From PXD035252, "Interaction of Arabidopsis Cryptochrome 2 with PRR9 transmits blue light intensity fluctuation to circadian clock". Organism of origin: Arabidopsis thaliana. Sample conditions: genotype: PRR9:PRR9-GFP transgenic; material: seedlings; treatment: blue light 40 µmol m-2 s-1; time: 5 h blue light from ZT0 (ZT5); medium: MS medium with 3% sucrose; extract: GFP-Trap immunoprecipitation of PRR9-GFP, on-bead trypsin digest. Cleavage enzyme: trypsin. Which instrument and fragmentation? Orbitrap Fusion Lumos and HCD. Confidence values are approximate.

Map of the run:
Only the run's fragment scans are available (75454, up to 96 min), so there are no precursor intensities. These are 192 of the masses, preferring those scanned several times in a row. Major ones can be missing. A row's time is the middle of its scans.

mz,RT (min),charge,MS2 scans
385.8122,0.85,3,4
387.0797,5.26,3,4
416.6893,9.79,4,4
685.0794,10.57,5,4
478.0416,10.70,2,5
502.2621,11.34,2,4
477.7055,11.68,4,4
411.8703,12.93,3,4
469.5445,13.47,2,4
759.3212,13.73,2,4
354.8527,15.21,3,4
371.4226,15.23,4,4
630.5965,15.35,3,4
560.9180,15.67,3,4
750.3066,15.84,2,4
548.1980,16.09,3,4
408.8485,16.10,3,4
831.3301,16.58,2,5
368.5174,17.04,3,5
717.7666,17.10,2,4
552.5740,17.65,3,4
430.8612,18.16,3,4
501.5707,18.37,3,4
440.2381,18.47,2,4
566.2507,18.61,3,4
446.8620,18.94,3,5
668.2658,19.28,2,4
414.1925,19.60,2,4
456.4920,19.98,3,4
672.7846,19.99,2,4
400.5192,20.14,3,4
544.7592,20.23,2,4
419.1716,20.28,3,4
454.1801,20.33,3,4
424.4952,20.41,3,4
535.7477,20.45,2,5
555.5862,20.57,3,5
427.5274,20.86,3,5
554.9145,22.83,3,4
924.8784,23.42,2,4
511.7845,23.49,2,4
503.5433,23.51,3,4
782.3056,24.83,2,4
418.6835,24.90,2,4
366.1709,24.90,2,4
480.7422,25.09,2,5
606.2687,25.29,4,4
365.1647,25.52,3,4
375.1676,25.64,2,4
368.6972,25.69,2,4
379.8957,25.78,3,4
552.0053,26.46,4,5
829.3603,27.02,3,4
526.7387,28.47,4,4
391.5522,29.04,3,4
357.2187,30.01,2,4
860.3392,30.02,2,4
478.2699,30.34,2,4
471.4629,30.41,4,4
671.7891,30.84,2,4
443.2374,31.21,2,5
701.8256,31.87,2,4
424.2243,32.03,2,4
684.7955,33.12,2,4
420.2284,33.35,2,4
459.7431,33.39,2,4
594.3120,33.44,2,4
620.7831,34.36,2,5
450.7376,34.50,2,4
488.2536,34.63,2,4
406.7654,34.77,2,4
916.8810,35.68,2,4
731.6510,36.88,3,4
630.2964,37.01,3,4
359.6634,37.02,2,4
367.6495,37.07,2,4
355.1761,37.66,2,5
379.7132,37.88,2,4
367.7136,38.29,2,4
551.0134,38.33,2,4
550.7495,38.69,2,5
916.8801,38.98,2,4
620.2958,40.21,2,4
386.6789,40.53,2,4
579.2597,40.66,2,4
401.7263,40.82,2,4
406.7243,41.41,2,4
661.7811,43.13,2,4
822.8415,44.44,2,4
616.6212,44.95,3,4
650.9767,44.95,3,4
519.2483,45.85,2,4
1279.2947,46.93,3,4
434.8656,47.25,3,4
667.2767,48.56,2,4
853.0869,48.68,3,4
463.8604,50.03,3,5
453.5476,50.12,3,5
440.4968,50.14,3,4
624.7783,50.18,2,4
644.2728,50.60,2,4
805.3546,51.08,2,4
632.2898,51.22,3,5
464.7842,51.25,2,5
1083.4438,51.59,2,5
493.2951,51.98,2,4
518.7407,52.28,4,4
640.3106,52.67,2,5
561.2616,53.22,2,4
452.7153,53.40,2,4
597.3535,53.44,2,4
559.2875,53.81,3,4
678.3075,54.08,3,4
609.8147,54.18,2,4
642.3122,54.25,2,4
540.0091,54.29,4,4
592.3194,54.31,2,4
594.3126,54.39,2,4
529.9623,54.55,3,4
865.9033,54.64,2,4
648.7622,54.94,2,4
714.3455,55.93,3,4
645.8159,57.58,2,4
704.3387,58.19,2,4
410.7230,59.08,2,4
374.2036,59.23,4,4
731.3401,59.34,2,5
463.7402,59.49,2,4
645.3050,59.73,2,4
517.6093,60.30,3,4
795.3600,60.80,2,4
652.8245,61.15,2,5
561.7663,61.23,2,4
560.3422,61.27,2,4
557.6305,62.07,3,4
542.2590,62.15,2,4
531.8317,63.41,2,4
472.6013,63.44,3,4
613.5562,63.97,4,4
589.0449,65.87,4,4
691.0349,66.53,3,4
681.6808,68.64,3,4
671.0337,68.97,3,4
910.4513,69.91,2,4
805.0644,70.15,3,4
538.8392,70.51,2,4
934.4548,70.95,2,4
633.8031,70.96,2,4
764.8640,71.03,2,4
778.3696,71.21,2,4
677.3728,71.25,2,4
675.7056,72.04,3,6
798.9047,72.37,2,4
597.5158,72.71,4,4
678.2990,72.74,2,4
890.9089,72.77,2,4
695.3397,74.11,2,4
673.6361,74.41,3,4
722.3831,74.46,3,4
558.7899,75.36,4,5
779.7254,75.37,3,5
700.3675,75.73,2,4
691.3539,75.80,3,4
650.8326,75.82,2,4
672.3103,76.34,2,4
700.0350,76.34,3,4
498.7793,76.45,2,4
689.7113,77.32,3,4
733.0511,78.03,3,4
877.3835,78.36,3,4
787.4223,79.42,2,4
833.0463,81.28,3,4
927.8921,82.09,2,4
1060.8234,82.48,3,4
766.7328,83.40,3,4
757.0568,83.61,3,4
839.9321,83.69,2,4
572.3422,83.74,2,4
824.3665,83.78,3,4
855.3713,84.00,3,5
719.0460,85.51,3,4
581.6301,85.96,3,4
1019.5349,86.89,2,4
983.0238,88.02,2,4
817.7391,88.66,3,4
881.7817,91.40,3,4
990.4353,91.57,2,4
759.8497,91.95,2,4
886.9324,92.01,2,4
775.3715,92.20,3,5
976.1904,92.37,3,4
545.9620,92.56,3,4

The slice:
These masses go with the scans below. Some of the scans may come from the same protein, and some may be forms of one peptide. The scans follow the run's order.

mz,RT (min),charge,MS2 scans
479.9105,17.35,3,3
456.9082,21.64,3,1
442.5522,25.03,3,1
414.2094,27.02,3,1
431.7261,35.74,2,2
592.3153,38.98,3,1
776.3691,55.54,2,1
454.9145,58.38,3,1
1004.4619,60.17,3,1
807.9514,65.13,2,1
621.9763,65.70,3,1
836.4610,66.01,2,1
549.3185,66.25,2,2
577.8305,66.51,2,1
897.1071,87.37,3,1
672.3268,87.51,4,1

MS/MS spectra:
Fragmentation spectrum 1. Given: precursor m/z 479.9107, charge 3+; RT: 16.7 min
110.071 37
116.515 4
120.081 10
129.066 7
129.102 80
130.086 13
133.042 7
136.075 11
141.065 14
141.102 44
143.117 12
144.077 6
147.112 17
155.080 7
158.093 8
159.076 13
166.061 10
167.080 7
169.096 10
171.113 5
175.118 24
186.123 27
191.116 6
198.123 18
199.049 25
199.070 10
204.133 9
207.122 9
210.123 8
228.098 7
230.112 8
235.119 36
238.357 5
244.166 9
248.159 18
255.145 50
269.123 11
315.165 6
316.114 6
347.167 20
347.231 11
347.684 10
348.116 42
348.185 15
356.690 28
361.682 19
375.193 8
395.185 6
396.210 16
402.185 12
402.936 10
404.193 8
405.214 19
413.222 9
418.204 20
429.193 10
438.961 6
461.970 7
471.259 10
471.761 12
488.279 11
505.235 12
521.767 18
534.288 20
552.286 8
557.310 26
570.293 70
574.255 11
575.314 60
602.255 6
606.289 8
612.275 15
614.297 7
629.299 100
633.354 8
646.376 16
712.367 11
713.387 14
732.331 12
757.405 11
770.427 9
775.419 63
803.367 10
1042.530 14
Candidate: RGQATDPHSIAER
How sure: 99%
From: Transcription factor bHLH7 (BHLH7, Q93Y00) (or a close relative)
Interpreted peaks: 110.071 -> immonium H, 158.093 -> y1-NH3, 175.118 -> y1, 347.684 -> y6-H2O(2+), 356.690 -> y6(2+), 375.193 -> y3, 396.210 -> y7-H2O(2+), 405.214 -> y7(2+), 413.222 -> b4, 471.259 -> y4-NH3, 488.279 -> y4, 557.310 -> y5-H2O, 575.314 -> y5, 612.275 -> b6-NH3, 629.299 -> b6, 712.367 -> y6

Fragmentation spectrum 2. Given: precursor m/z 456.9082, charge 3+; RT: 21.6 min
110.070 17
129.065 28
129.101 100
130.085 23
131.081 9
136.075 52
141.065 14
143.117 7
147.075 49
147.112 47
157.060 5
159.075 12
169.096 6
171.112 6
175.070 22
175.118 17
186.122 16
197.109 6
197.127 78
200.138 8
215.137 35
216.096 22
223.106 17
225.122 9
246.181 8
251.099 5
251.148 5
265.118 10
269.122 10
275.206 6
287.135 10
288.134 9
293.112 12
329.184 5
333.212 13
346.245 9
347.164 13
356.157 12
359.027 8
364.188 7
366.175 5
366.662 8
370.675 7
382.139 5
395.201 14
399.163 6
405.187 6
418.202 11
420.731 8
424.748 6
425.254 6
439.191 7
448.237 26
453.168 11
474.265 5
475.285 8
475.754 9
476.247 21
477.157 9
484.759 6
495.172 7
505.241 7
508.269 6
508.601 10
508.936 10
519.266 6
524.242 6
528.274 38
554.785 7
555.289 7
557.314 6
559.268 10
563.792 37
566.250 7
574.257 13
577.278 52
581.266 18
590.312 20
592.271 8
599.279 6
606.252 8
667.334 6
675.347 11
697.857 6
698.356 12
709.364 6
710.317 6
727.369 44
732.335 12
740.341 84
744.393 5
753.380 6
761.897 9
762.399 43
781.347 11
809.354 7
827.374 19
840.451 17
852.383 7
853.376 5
Candidate: ELASQIHDEAKK
How sure: 99%
From: DEAD-box ATP-dependent RNA helicase 37 (RH37, Q84W89)
Interpreted peaks: 110.070 -> immonium H, 129.101 -> y1-H2O, 130.085 -> y1-NH3, 147.112 -> y1, 215.137 -> a2, 225.122 -> b2-H2O, 269.122 -> internal ASQ-H2O, 275.206 -> y2, 287.135 -> internal ASQ, 346.245 -> y3, 364.188 -> y6(2+), 366.175 -> internal IHD, 420.731 -> y7(2+), 453.168 -> internal HDEA, 475.285 -> y4, 475.754 -> y8-H2O(2+), 476.247 -> y8-NH3(2+), 484.759 -> y8(2+), 519.266 -> y9-H2O(2+), 528.274 -> y9(2+), 554.785 -> y10-H2O(2+), 555.289 -> y10-H2O(2+)+i, 563.792 -> y10(2+), 590.312 -> y5, 709.364 -> y6-H2O, 727.369 -> y6, 840.451 -> y7

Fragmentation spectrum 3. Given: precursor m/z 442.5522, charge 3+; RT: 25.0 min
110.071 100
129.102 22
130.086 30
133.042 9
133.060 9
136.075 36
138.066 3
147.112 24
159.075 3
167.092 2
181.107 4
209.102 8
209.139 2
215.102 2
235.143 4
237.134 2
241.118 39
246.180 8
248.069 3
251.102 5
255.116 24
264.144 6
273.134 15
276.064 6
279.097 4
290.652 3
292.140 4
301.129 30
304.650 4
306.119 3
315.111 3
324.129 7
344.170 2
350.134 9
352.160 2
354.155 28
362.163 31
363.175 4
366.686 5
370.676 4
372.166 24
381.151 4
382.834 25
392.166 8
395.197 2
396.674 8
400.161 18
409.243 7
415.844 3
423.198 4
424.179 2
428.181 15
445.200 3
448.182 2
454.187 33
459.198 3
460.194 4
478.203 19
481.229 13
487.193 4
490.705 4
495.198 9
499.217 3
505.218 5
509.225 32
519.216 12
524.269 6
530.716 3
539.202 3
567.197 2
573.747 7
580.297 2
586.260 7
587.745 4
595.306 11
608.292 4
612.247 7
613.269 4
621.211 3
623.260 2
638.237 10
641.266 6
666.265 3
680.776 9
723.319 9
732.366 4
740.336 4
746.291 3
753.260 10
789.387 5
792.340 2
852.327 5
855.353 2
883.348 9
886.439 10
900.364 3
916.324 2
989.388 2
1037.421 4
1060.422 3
Candidate: unidentified

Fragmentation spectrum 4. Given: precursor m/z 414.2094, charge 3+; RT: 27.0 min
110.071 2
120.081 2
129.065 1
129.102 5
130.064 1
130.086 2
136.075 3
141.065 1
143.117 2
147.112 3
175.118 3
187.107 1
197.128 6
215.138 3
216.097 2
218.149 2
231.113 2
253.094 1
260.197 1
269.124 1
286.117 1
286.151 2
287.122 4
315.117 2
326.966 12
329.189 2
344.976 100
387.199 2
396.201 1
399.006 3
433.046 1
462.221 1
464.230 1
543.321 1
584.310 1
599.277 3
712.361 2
Against scan 2, the neutral mass is about 128.10 Da lighter. The peaks in common include scan 2's y1. Moved by the same mass, divided by the ion's charge: that scan's y3 to 218.149 (y2 here), y5 to 462.221 (y4 here), y6 to 599.277 (y5 here), y7 to 712.361 (y6 here), y9(2+) to 464.230 (y8(2+) here).
Candidate: ELASQIHDEAK
How sure: 90%
From: DEAD-box ATP-dependent RNA helicase 37 (RH37, Q84W89)
Interpreted peaks: 110.071 -> immonium H, 129.102 -> y1-H2O, 130.086 -> y1-NH3, 147.112 -> y1, 215.138 -> a2, 218.149 -> y2, 462.221 -> y4, 464.230 -> y8(2+), 599.277 -> y5, 712.361 -> y6

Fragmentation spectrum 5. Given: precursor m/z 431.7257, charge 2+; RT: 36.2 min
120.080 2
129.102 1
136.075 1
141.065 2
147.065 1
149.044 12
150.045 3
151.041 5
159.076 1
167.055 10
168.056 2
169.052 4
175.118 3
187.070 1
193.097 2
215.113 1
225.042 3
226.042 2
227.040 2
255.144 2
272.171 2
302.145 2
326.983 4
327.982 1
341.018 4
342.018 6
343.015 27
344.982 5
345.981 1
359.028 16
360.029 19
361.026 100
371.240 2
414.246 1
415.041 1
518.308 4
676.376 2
Candidate: ADGTFVPR
How sure: 90%
From: U1 small nuclear ribonucleoprotein A (U1A, Q39244)
Interpreted peaks: 120.080 -> immonium F, 159.076 -> a2, 175.118 -> y1, 187.070 -> b2, 255.144 -> y2-NH3, 272.171 -> y2, 371.240 -> y3, 518.308 -> y4, 676.376 -> y6

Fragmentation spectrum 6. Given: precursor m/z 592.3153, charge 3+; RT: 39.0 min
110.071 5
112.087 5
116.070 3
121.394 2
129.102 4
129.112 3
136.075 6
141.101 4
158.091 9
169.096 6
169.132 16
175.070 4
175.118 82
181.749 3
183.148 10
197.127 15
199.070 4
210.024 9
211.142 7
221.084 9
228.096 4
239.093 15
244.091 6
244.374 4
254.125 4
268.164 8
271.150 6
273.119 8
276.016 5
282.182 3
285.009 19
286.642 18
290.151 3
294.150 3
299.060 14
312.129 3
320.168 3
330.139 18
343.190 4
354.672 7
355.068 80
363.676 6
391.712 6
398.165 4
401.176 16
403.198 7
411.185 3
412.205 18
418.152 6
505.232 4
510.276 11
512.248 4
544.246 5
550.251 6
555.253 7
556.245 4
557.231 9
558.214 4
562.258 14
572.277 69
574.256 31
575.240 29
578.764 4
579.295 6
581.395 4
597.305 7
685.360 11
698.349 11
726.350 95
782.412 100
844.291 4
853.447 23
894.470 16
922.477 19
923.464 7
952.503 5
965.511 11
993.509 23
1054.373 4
Candidate: NRPAASEPVAPLPANDR
How sure: 90%
From: DEAD-box ATP-dependent RNA helicase 37 (RH37, Q84W89)
Interpreted peaks: 112.087 -> immonium R-NH3, 129.112 -> immonium R, 141.101 -> internal PA-CO, 158.091 -> y1-NH3, 169.096 -> internal PA, 169.132 -> internal PV-CO, 175.118 -> y1, 183.148 -> internal PL-CO, 197.127 -> internal PV, 211.142 -> internal PL, 254.125 -> b2-NH3, 268.164 -> internal PVA, 271.150 -> b2, 273.119 -> y2-NH3, 282.182 -> internal APL, 286.642 -> y5(2+), 354.672 -> b7-H2O(2+), 363.676 -> b7(2+), 391.712 -> y7(2+), 398.165 -> internal PAND, 403.198 -> b8-H2O(2+), 412.205 -> b8(2+), 510.276 -> b5, 555.253 -> y5-NH3, 572.277 -> y5, 579.295 -> b6-H2O, 597.305 -> b6, 685.360 -> y6, 726.350 -> b7, 782.412 -> y7, 853.447 -> y8, 894.470 -> a9, 922.477 -> b9, 952.503 -> y9, 965.511 -> a10, 993.509 -> b10

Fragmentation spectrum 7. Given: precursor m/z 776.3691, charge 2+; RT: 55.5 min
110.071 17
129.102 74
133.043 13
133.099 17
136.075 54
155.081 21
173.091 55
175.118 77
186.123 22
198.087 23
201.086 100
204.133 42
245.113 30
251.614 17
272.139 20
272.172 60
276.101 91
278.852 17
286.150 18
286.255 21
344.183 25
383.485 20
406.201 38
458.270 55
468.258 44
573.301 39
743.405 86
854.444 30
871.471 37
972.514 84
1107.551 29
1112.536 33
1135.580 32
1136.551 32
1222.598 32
Candidate: AEESYTQGIDSVPR
How sure: 99%
From: Uncharacterized protein At5g12430 (Q94CJ9)
Interpreted peaks: 136.075 -> immonium Y, 173.091 -> a2, 175.118 -> y1, 201.086 -> b2, 272.172 -> y2, 458.270 -> y4, 573.301 -> y5, 743.405 -> y7, 854.444 -> y8-NH3, 871.471 -> y8, 972.514 -> y9, 1135.580 -> y10, 1222.598 -> y11

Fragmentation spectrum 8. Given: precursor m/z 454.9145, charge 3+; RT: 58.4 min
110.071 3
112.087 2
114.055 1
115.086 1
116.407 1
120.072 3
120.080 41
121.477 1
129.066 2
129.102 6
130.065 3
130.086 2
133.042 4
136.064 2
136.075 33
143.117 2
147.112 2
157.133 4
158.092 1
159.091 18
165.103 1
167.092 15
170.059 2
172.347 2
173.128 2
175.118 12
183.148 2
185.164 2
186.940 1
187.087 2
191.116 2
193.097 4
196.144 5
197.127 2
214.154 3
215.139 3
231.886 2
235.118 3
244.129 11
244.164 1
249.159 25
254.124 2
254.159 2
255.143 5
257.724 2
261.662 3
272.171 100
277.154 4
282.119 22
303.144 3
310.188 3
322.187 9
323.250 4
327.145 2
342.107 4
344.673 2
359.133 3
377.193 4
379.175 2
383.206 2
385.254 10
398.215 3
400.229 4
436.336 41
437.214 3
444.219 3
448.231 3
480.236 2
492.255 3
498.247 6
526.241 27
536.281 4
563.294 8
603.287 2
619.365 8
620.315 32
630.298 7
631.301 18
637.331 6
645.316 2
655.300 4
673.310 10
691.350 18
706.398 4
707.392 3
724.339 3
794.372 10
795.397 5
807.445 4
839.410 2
Candidate: QLAGWTSPHPLR
How sure: 60%
Other possibilities: QLAGWTSPHLPR, 30%
The order of two neighbouring residues is in doubt.
From: Molybdopterin biosynthesis protein CNX1 (CNX1, Q39054), if the peptide is right
Interpreted peaks for the leading candidate: 110.071 -> immonium H, 112.087 -> immonium R-NH3, 158.092 -> y1-NH3, 159.091 -> immonium W, 175.118 -> y1, 214.154 -> a2, 261.662 -> y4(2+), 310.188 -> y5(2+), 385.254 -> y3, 619.365 -> y5, 706.398 -> y6, 807.445 -> y7

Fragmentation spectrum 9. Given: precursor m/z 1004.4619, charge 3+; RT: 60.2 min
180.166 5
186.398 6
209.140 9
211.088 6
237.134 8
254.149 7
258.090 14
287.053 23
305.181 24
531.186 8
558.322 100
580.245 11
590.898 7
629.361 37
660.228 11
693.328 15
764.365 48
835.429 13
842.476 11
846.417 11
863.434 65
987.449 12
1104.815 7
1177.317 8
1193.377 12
Candidate: HVNGGDIAVPC[Carbamidomethyl]SGEEC[Carbamidomethyl]SNGDINVAPGVSAK with an M+1 precursor
How sure: 85%
Other possibilities: anything else, 15%
From: Histone deacetylase 15 (HDA15, Q8GXJ1)
Interpreted peaks: 209.140 -> a2, 237.134 -> b2, 254.149 -> internal PGV, 258.090 -> internal PC[Carbamidomethyl], 305.181 -> y3, 531.186 -> internal PC[Carbamidomethyl]SGE, 558.322 -> y6, 580.245 -> b6, 629.361 -> y7, 660.228 -> internal PC[Carbamidomethyl]SGEE, 693.328 -> b7, 764.365 -> b8, 842.476 -> y9, 863.434 -> b9

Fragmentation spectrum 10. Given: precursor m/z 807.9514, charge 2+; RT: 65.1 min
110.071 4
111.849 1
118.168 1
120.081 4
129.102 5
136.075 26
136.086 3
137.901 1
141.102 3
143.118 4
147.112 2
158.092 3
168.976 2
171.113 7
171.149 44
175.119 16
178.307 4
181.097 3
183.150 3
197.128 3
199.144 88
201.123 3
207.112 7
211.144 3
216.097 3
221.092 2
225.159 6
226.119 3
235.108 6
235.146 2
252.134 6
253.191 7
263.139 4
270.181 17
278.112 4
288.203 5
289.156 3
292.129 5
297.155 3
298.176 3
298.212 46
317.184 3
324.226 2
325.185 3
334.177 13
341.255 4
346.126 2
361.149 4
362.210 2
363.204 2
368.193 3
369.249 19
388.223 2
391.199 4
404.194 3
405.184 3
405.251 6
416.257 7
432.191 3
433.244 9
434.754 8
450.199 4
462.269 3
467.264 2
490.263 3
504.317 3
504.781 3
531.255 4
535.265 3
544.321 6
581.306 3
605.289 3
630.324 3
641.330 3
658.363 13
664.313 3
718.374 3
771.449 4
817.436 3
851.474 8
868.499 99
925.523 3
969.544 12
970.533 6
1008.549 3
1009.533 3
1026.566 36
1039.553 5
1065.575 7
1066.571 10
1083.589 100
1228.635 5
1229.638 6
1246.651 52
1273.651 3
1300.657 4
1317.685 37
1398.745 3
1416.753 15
Candidate: VVVAYGGTPINQQLR
How sure: 99%
From: DEAD-box ATP-dependent RNA helicase 37 (RH37, Q84W89)
Interpreted peaks: 136.075 -> immonium Y, 143.118 -> internal VA-CO, 158.092 -> y1-NH3, 171.113 -> internal VA, 171.149 -> a2, 175.119 -> y1, 183.150 -> internal PI-CO, 199.144 -> b2, 207.112 -> internal AY-CO, 211.144 -> internal PI, 216.097 -> internal GGT, 221.092 -> internal YG, 235.108 -> internal AY, 270.181 -> internal VVA, 278.112 -> internal YGG, 288.203 -> y2, 292.129 -> internal AYG, 298.212 -> b3, 325.185 -> internal PIN, 334.177 -> internal VAY, 341.255 -> a4, 369.249 -> b4, 391.199 -> internal VAYG, 416.257 -> y3, 433.244 -> internal VVAY, 434.754 -> y7(2+), 504.781 -> y9-H2O(2+), 544.321 -> y4, 581.306 -> internal PINQQ, 641.330 -> y5-NH3, 658.363 -> y5, 771.449 -> y6, 851.474 -> y7-NH3, 868.499 -> y7, 969.544 -> y8, 1008.549 -> y9-H2O, 1009.533 -> y9-NH3, 1026.566 -> y9, 1065.575 -> y10-H2O, 1066.571 -> y10-NH3, 1083.589 -> y10, 1228.635 -> y11-H2O, 1229.638 -> y11-NH3, 1246.651 -> y11, 1300.657 -> y12-NH3, 1317.685 -> y12, 1398.745 -> y13-H2O, 1416.753 -> y13

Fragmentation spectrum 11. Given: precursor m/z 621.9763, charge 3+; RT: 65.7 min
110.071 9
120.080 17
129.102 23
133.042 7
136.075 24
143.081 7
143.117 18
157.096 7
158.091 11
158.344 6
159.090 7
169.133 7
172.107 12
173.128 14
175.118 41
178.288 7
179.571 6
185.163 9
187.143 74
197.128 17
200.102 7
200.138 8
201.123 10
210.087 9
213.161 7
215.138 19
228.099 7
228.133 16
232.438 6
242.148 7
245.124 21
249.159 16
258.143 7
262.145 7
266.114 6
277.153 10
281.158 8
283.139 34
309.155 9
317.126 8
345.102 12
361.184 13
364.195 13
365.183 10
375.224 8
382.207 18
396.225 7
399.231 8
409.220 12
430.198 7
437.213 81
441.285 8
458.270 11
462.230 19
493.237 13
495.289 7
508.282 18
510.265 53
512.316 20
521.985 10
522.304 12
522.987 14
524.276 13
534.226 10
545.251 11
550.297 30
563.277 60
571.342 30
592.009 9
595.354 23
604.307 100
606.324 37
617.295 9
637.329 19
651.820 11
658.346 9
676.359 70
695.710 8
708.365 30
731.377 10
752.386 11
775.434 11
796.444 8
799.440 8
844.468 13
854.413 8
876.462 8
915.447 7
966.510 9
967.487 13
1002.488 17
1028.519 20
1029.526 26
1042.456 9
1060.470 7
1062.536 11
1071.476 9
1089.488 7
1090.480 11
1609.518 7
Candidate: VGC[Carbamidomethyl]DIEKDATVLTTGER
How sure: 99%
From: Molybdopterin biosynthesis protein CNX1 (CNX1, Q39054)
Interpreted peaks: 129.102 -> a2, 133.042 -> immonium C(cam), 157.096 -> b2, 158.091 -> y1-NH3, 175.118 -> y1, 317.126 -> b3, 361.184 -> y3, 462.230 -> y4, 545.251 -> b10(2+), 563.277 -> y5, 651.820 -> y12-NH3(2+), 658.346 -> y6-H2O, 676.359 -> y6, 708.365 -> y13-NH3(2+), 752.386 -> b14(2+), 775.434 -> y7, 854.413 -> y15(2+), 876.462 -> y8, 1062.536 -> y10, 1071.476 -> b10-H2O, 1089.488 -> b10

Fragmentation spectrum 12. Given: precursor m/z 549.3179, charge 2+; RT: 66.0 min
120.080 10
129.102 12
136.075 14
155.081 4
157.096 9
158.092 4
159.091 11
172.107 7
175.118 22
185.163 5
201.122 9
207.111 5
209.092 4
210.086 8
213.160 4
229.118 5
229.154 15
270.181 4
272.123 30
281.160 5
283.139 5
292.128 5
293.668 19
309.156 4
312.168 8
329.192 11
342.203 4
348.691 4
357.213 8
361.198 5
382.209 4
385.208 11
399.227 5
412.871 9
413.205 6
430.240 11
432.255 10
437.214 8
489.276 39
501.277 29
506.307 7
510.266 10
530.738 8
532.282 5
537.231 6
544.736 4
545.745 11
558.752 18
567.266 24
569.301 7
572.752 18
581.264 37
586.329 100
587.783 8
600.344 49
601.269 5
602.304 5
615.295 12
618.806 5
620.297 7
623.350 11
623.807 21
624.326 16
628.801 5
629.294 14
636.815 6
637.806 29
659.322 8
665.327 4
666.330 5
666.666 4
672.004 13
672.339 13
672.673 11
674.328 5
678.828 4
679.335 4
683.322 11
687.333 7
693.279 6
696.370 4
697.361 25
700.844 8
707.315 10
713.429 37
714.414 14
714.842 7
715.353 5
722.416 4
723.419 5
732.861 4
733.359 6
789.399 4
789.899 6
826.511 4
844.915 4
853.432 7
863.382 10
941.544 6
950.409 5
Candidate: GVDILVATPGR
How sure: 99%
From: DEAD-box ATP-dependent RNA helicase 37 (RH37, Q84W89) (or a close relative)
Interpreted peaks: 129.102 -> a2, 157.096 -> b2, 158.092 -> y1-NH3, 175.118 -> y1, 272.123 -> b3, 312.168 -> y3-NH3, 329.192 -> y3, 342.203 -> internal DIL, 357.213 -> y7(2+), 385.208 -> b4, 430.240 -> y4, 501.277 -> y5, 600.344 -> y6, 713.429 -> y7, 826.511 -> y8, 941.544 -> y9

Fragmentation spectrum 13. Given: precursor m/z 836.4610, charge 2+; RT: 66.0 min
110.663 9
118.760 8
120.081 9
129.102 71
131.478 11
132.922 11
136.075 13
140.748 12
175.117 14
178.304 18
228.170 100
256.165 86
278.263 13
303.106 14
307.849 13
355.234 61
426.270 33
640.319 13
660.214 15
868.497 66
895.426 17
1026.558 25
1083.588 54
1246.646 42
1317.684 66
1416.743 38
Against scan 10, this peptide measures about 57.02 Da heavier. Shared peaks include scan 10's y1, y7, y9, y10, y11, y12 and y13. Moved by the same mass: scan 10's b2 to 256.165, b3 to 355.234, b4 to 426.270.
Candidate: [Carbamidomethyl]-VVVAYGGTPINQQLR
How sure: 65%
Other possibilities: anything else, 35%
From: DEAD-box ATP-dependent RNA helicase 37 (RH37, Q84W89), if the peptide is right
Interpreted peaks: 129.102 -> a1, 136.075 -> immonium Y, 175.117 -> y1, 228.170 -> a2, 256.165 -> b2, 355.234 -> b3, 426.270 -> b4, 868.497 -> y7, 1026.558 -> y9, 1083.588 -> y10, 1246.646 -> y11, 1317.684 -> y12, 1416.743 -> y13

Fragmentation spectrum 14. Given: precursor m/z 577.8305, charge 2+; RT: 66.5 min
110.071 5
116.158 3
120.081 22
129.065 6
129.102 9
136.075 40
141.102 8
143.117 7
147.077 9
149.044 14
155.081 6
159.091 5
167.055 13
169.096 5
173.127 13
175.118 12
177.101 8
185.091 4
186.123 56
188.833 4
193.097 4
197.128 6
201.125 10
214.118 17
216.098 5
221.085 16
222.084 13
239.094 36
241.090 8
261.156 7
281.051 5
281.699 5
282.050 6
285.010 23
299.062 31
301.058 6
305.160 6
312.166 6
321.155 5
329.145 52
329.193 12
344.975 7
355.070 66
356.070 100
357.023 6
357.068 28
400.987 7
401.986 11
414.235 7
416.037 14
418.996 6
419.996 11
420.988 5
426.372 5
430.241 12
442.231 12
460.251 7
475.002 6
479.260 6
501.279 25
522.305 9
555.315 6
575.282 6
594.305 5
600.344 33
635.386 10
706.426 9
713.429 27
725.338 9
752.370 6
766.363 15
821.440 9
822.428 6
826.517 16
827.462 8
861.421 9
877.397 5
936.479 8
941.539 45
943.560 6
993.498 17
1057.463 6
Against scan 12, this peptide measures about 57.03 Da heavier. The peaks in common include that scan's y1, y3, y4, y5, y6, y7, y8 and y9. Shifted by that mass: that scan's b2 to 214.118, b3 to 329.145, b4 to 442.231.
Candidate: [Carbamidomethyl]-GVDILVATPGR
How sure: 70%
Other possibilities: anything else, 30%
From: DEAD-box ATP-dependent RNA helicase 37 (RH37, Q84W89) (or a close relative), if the peptide is right
Interpreted peaks: 175.118 -> y1, 186.123 -> a2, 214.118 -> b2, 312.166 -> y3-NH3, 329.145 -> b3, 329.193 -> y3, 414.235 -> a4, 430.241 -> y4, 442.231 -> b4, 501.279 -> y5, 555.315 -> b5, 600.344 -> y6, 713.429 -> y7, 826.517 -> y8, 941.539 -> y9

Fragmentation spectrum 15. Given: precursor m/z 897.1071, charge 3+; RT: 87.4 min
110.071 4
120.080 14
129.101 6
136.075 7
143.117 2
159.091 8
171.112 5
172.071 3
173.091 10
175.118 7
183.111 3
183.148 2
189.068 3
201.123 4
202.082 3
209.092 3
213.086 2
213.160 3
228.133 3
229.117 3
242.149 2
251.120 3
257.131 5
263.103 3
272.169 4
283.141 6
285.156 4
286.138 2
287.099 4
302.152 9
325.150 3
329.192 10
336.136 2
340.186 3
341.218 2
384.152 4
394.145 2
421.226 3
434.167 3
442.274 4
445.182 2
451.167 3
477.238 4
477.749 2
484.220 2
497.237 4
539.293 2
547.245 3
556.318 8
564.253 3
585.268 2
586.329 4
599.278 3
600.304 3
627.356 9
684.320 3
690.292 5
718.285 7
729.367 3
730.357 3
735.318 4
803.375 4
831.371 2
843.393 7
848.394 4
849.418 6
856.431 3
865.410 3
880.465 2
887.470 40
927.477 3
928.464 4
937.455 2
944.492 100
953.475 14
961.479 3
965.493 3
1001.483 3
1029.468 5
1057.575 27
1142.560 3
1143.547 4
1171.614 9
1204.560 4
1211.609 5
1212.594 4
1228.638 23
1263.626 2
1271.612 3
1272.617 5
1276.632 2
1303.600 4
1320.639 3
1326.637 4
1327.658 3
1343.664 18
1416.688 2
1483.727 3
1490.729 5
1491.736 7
Candidate: RGADSLENWLC[Carbamidomethyl]INGFPATSIHGDR with an M+3 precursor
How sure: 80%
Other possibilities: anything else, 20%
From: DEAD-box ATP-dependent RNA helicase 37 (RH37, Q84W89), if the peptide is right
Interpreted peaks: 110.071 -> immonium H, 120.080 -> immonium F, 159.091 -> immonium W, 175.118 -> y1, 477.238 -> y9(2+), 484.220 -> y4, 600.304 -> b6, 729.367 -> b7, 843.393 -> b8, 856.431 -> y8, 953.475 -> y9, 1029.468 -> b9, 1142.560 -> b10, 1271.612 -> y12, 1272.617 -> y12+i

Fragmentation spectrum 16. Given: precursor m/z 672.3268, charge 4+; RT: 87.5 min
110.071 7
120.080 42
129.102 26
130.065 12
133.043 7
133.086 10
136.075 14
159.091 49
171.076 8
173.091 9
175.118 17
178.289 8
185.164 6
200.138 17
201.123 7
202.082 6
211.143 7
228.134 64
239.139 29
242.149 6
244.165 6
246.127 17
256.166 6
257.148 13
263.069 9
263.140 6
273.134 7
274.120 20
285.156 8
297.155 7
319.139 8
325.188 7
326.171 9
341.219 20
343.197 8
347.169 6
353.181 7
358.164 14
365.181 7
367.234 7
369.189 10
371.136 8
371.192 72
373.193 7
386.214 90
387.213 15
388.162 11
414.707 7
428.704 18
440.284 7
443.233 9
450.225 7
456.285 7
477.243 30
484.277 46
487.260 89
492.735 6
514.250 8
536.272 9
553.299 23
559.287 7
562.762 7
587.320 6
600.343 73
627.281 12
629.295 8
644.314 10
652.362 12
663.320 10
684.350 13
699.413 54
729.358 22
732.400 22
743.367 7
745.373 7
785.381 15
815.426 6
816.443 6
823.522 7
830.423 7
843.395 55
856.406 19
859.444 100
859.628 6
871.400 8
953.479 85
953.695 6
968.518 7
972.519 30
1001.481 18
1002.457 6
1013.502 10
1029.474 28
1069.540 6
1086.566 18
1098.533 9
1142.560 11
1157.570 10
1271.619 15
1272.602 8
Candidate: RGADSLENWLC[Carbamidomethyl]INGFPATSIHGDR
How sure: 90%
From: DEAD-box ATP-dependent RNA helicase 37 (RH37, Q84W89)
Interpreted peaks: 110.071 -> immonium H, 120.080 -> immonium F, 133.043 -> immonium C(cam), 159.091 -> immonium W, 175.118 -> y1, 285.156 -> internal ING, 319.139 -> internal NGF, 347.169 -> y3, 365.181 -> b7(2+), 388.162 -> internal C[Carbamidomethyl]IN, 477.243 -> y9(2+), 684.350 -> y6, 729.358 -> b7, 785.381 -> y7, 843.395 -> b8, 953.479 -> y9, 1001.481 -> a9, 1029.474 -> b9, 1142.560 -> b10, 1157.570 -> y11, 1271.619 -> y12

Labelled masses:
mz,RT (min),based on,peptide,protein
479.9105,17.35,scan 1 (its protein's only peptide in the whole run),RGQATDPHSIAER,BHLH7 (or a close relative) (rests on one peptide)
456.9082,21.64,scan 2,ELASQIHDEAKK,RH37
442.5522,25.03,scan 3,unknown,-
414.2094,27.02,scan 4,ELASQIHDEAK,RH37
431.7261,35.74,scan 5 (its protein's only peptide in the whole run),ADGTFVPR,U1A (rests on one peptide)
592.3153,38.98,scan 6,NRPAASEPVAPLPANDR,RH37
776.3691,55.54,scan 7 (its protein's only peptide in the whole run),AEESYTQGIDSVPR,Uncharacterized protein At5g12430 (Q94CJ9) (rests on one peptide)
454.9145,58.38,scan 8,QLAGWTSPHPLR (uncertain),"CNX1, if the peptide is right"
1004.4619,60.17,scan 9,HVNGGDIAVPC[Carbamidomethyl]SGEEC[Carbamidomethyl]SNGDINVAPGVSAK with an M+1 precursor,HDA15
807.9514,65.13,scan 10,VVVAYGGTPINQQLR,RH37
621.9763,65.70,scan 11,VGC[Carbamidomethyl]DIEKDATVLTTGER,CNX1
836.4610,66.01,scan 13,[Carbamidomethyl]-VVVAYGGTPINQQLR (uncertain),"RH37, if the peptide is right"
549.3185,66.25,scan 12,GVDILVATPGR,RH37 (or a close relative)
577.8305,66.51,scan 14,[Carbamidomethyl]-GVDILVATPGR (uncertain),"RH37 (or a close relative), if the peptide is right"
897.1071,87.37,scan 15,RGADSLENWLC[Carbamidomethyl]INGFPATSIHGDR with an M+3 precursor (uncertain),"RH37, if the peptide is right"
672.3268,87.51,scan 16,RGADSLENWLC[Carbamidomethyl]INGFPATSIHGDR,RH37

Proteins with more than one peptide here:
- Scans 2, 4, 6, 10, 12 and 16: 6 peptides of DEAD-box ATP-dependent RNA helicase 37 (RH37, Q84W89). These scans cover residues 37-53, 248-259, 268-282, 287-297 and 429-452 of its 633 residues. 1 of the peptides could also come from a close relative. Scans 13, 14 and 15 may belong here too.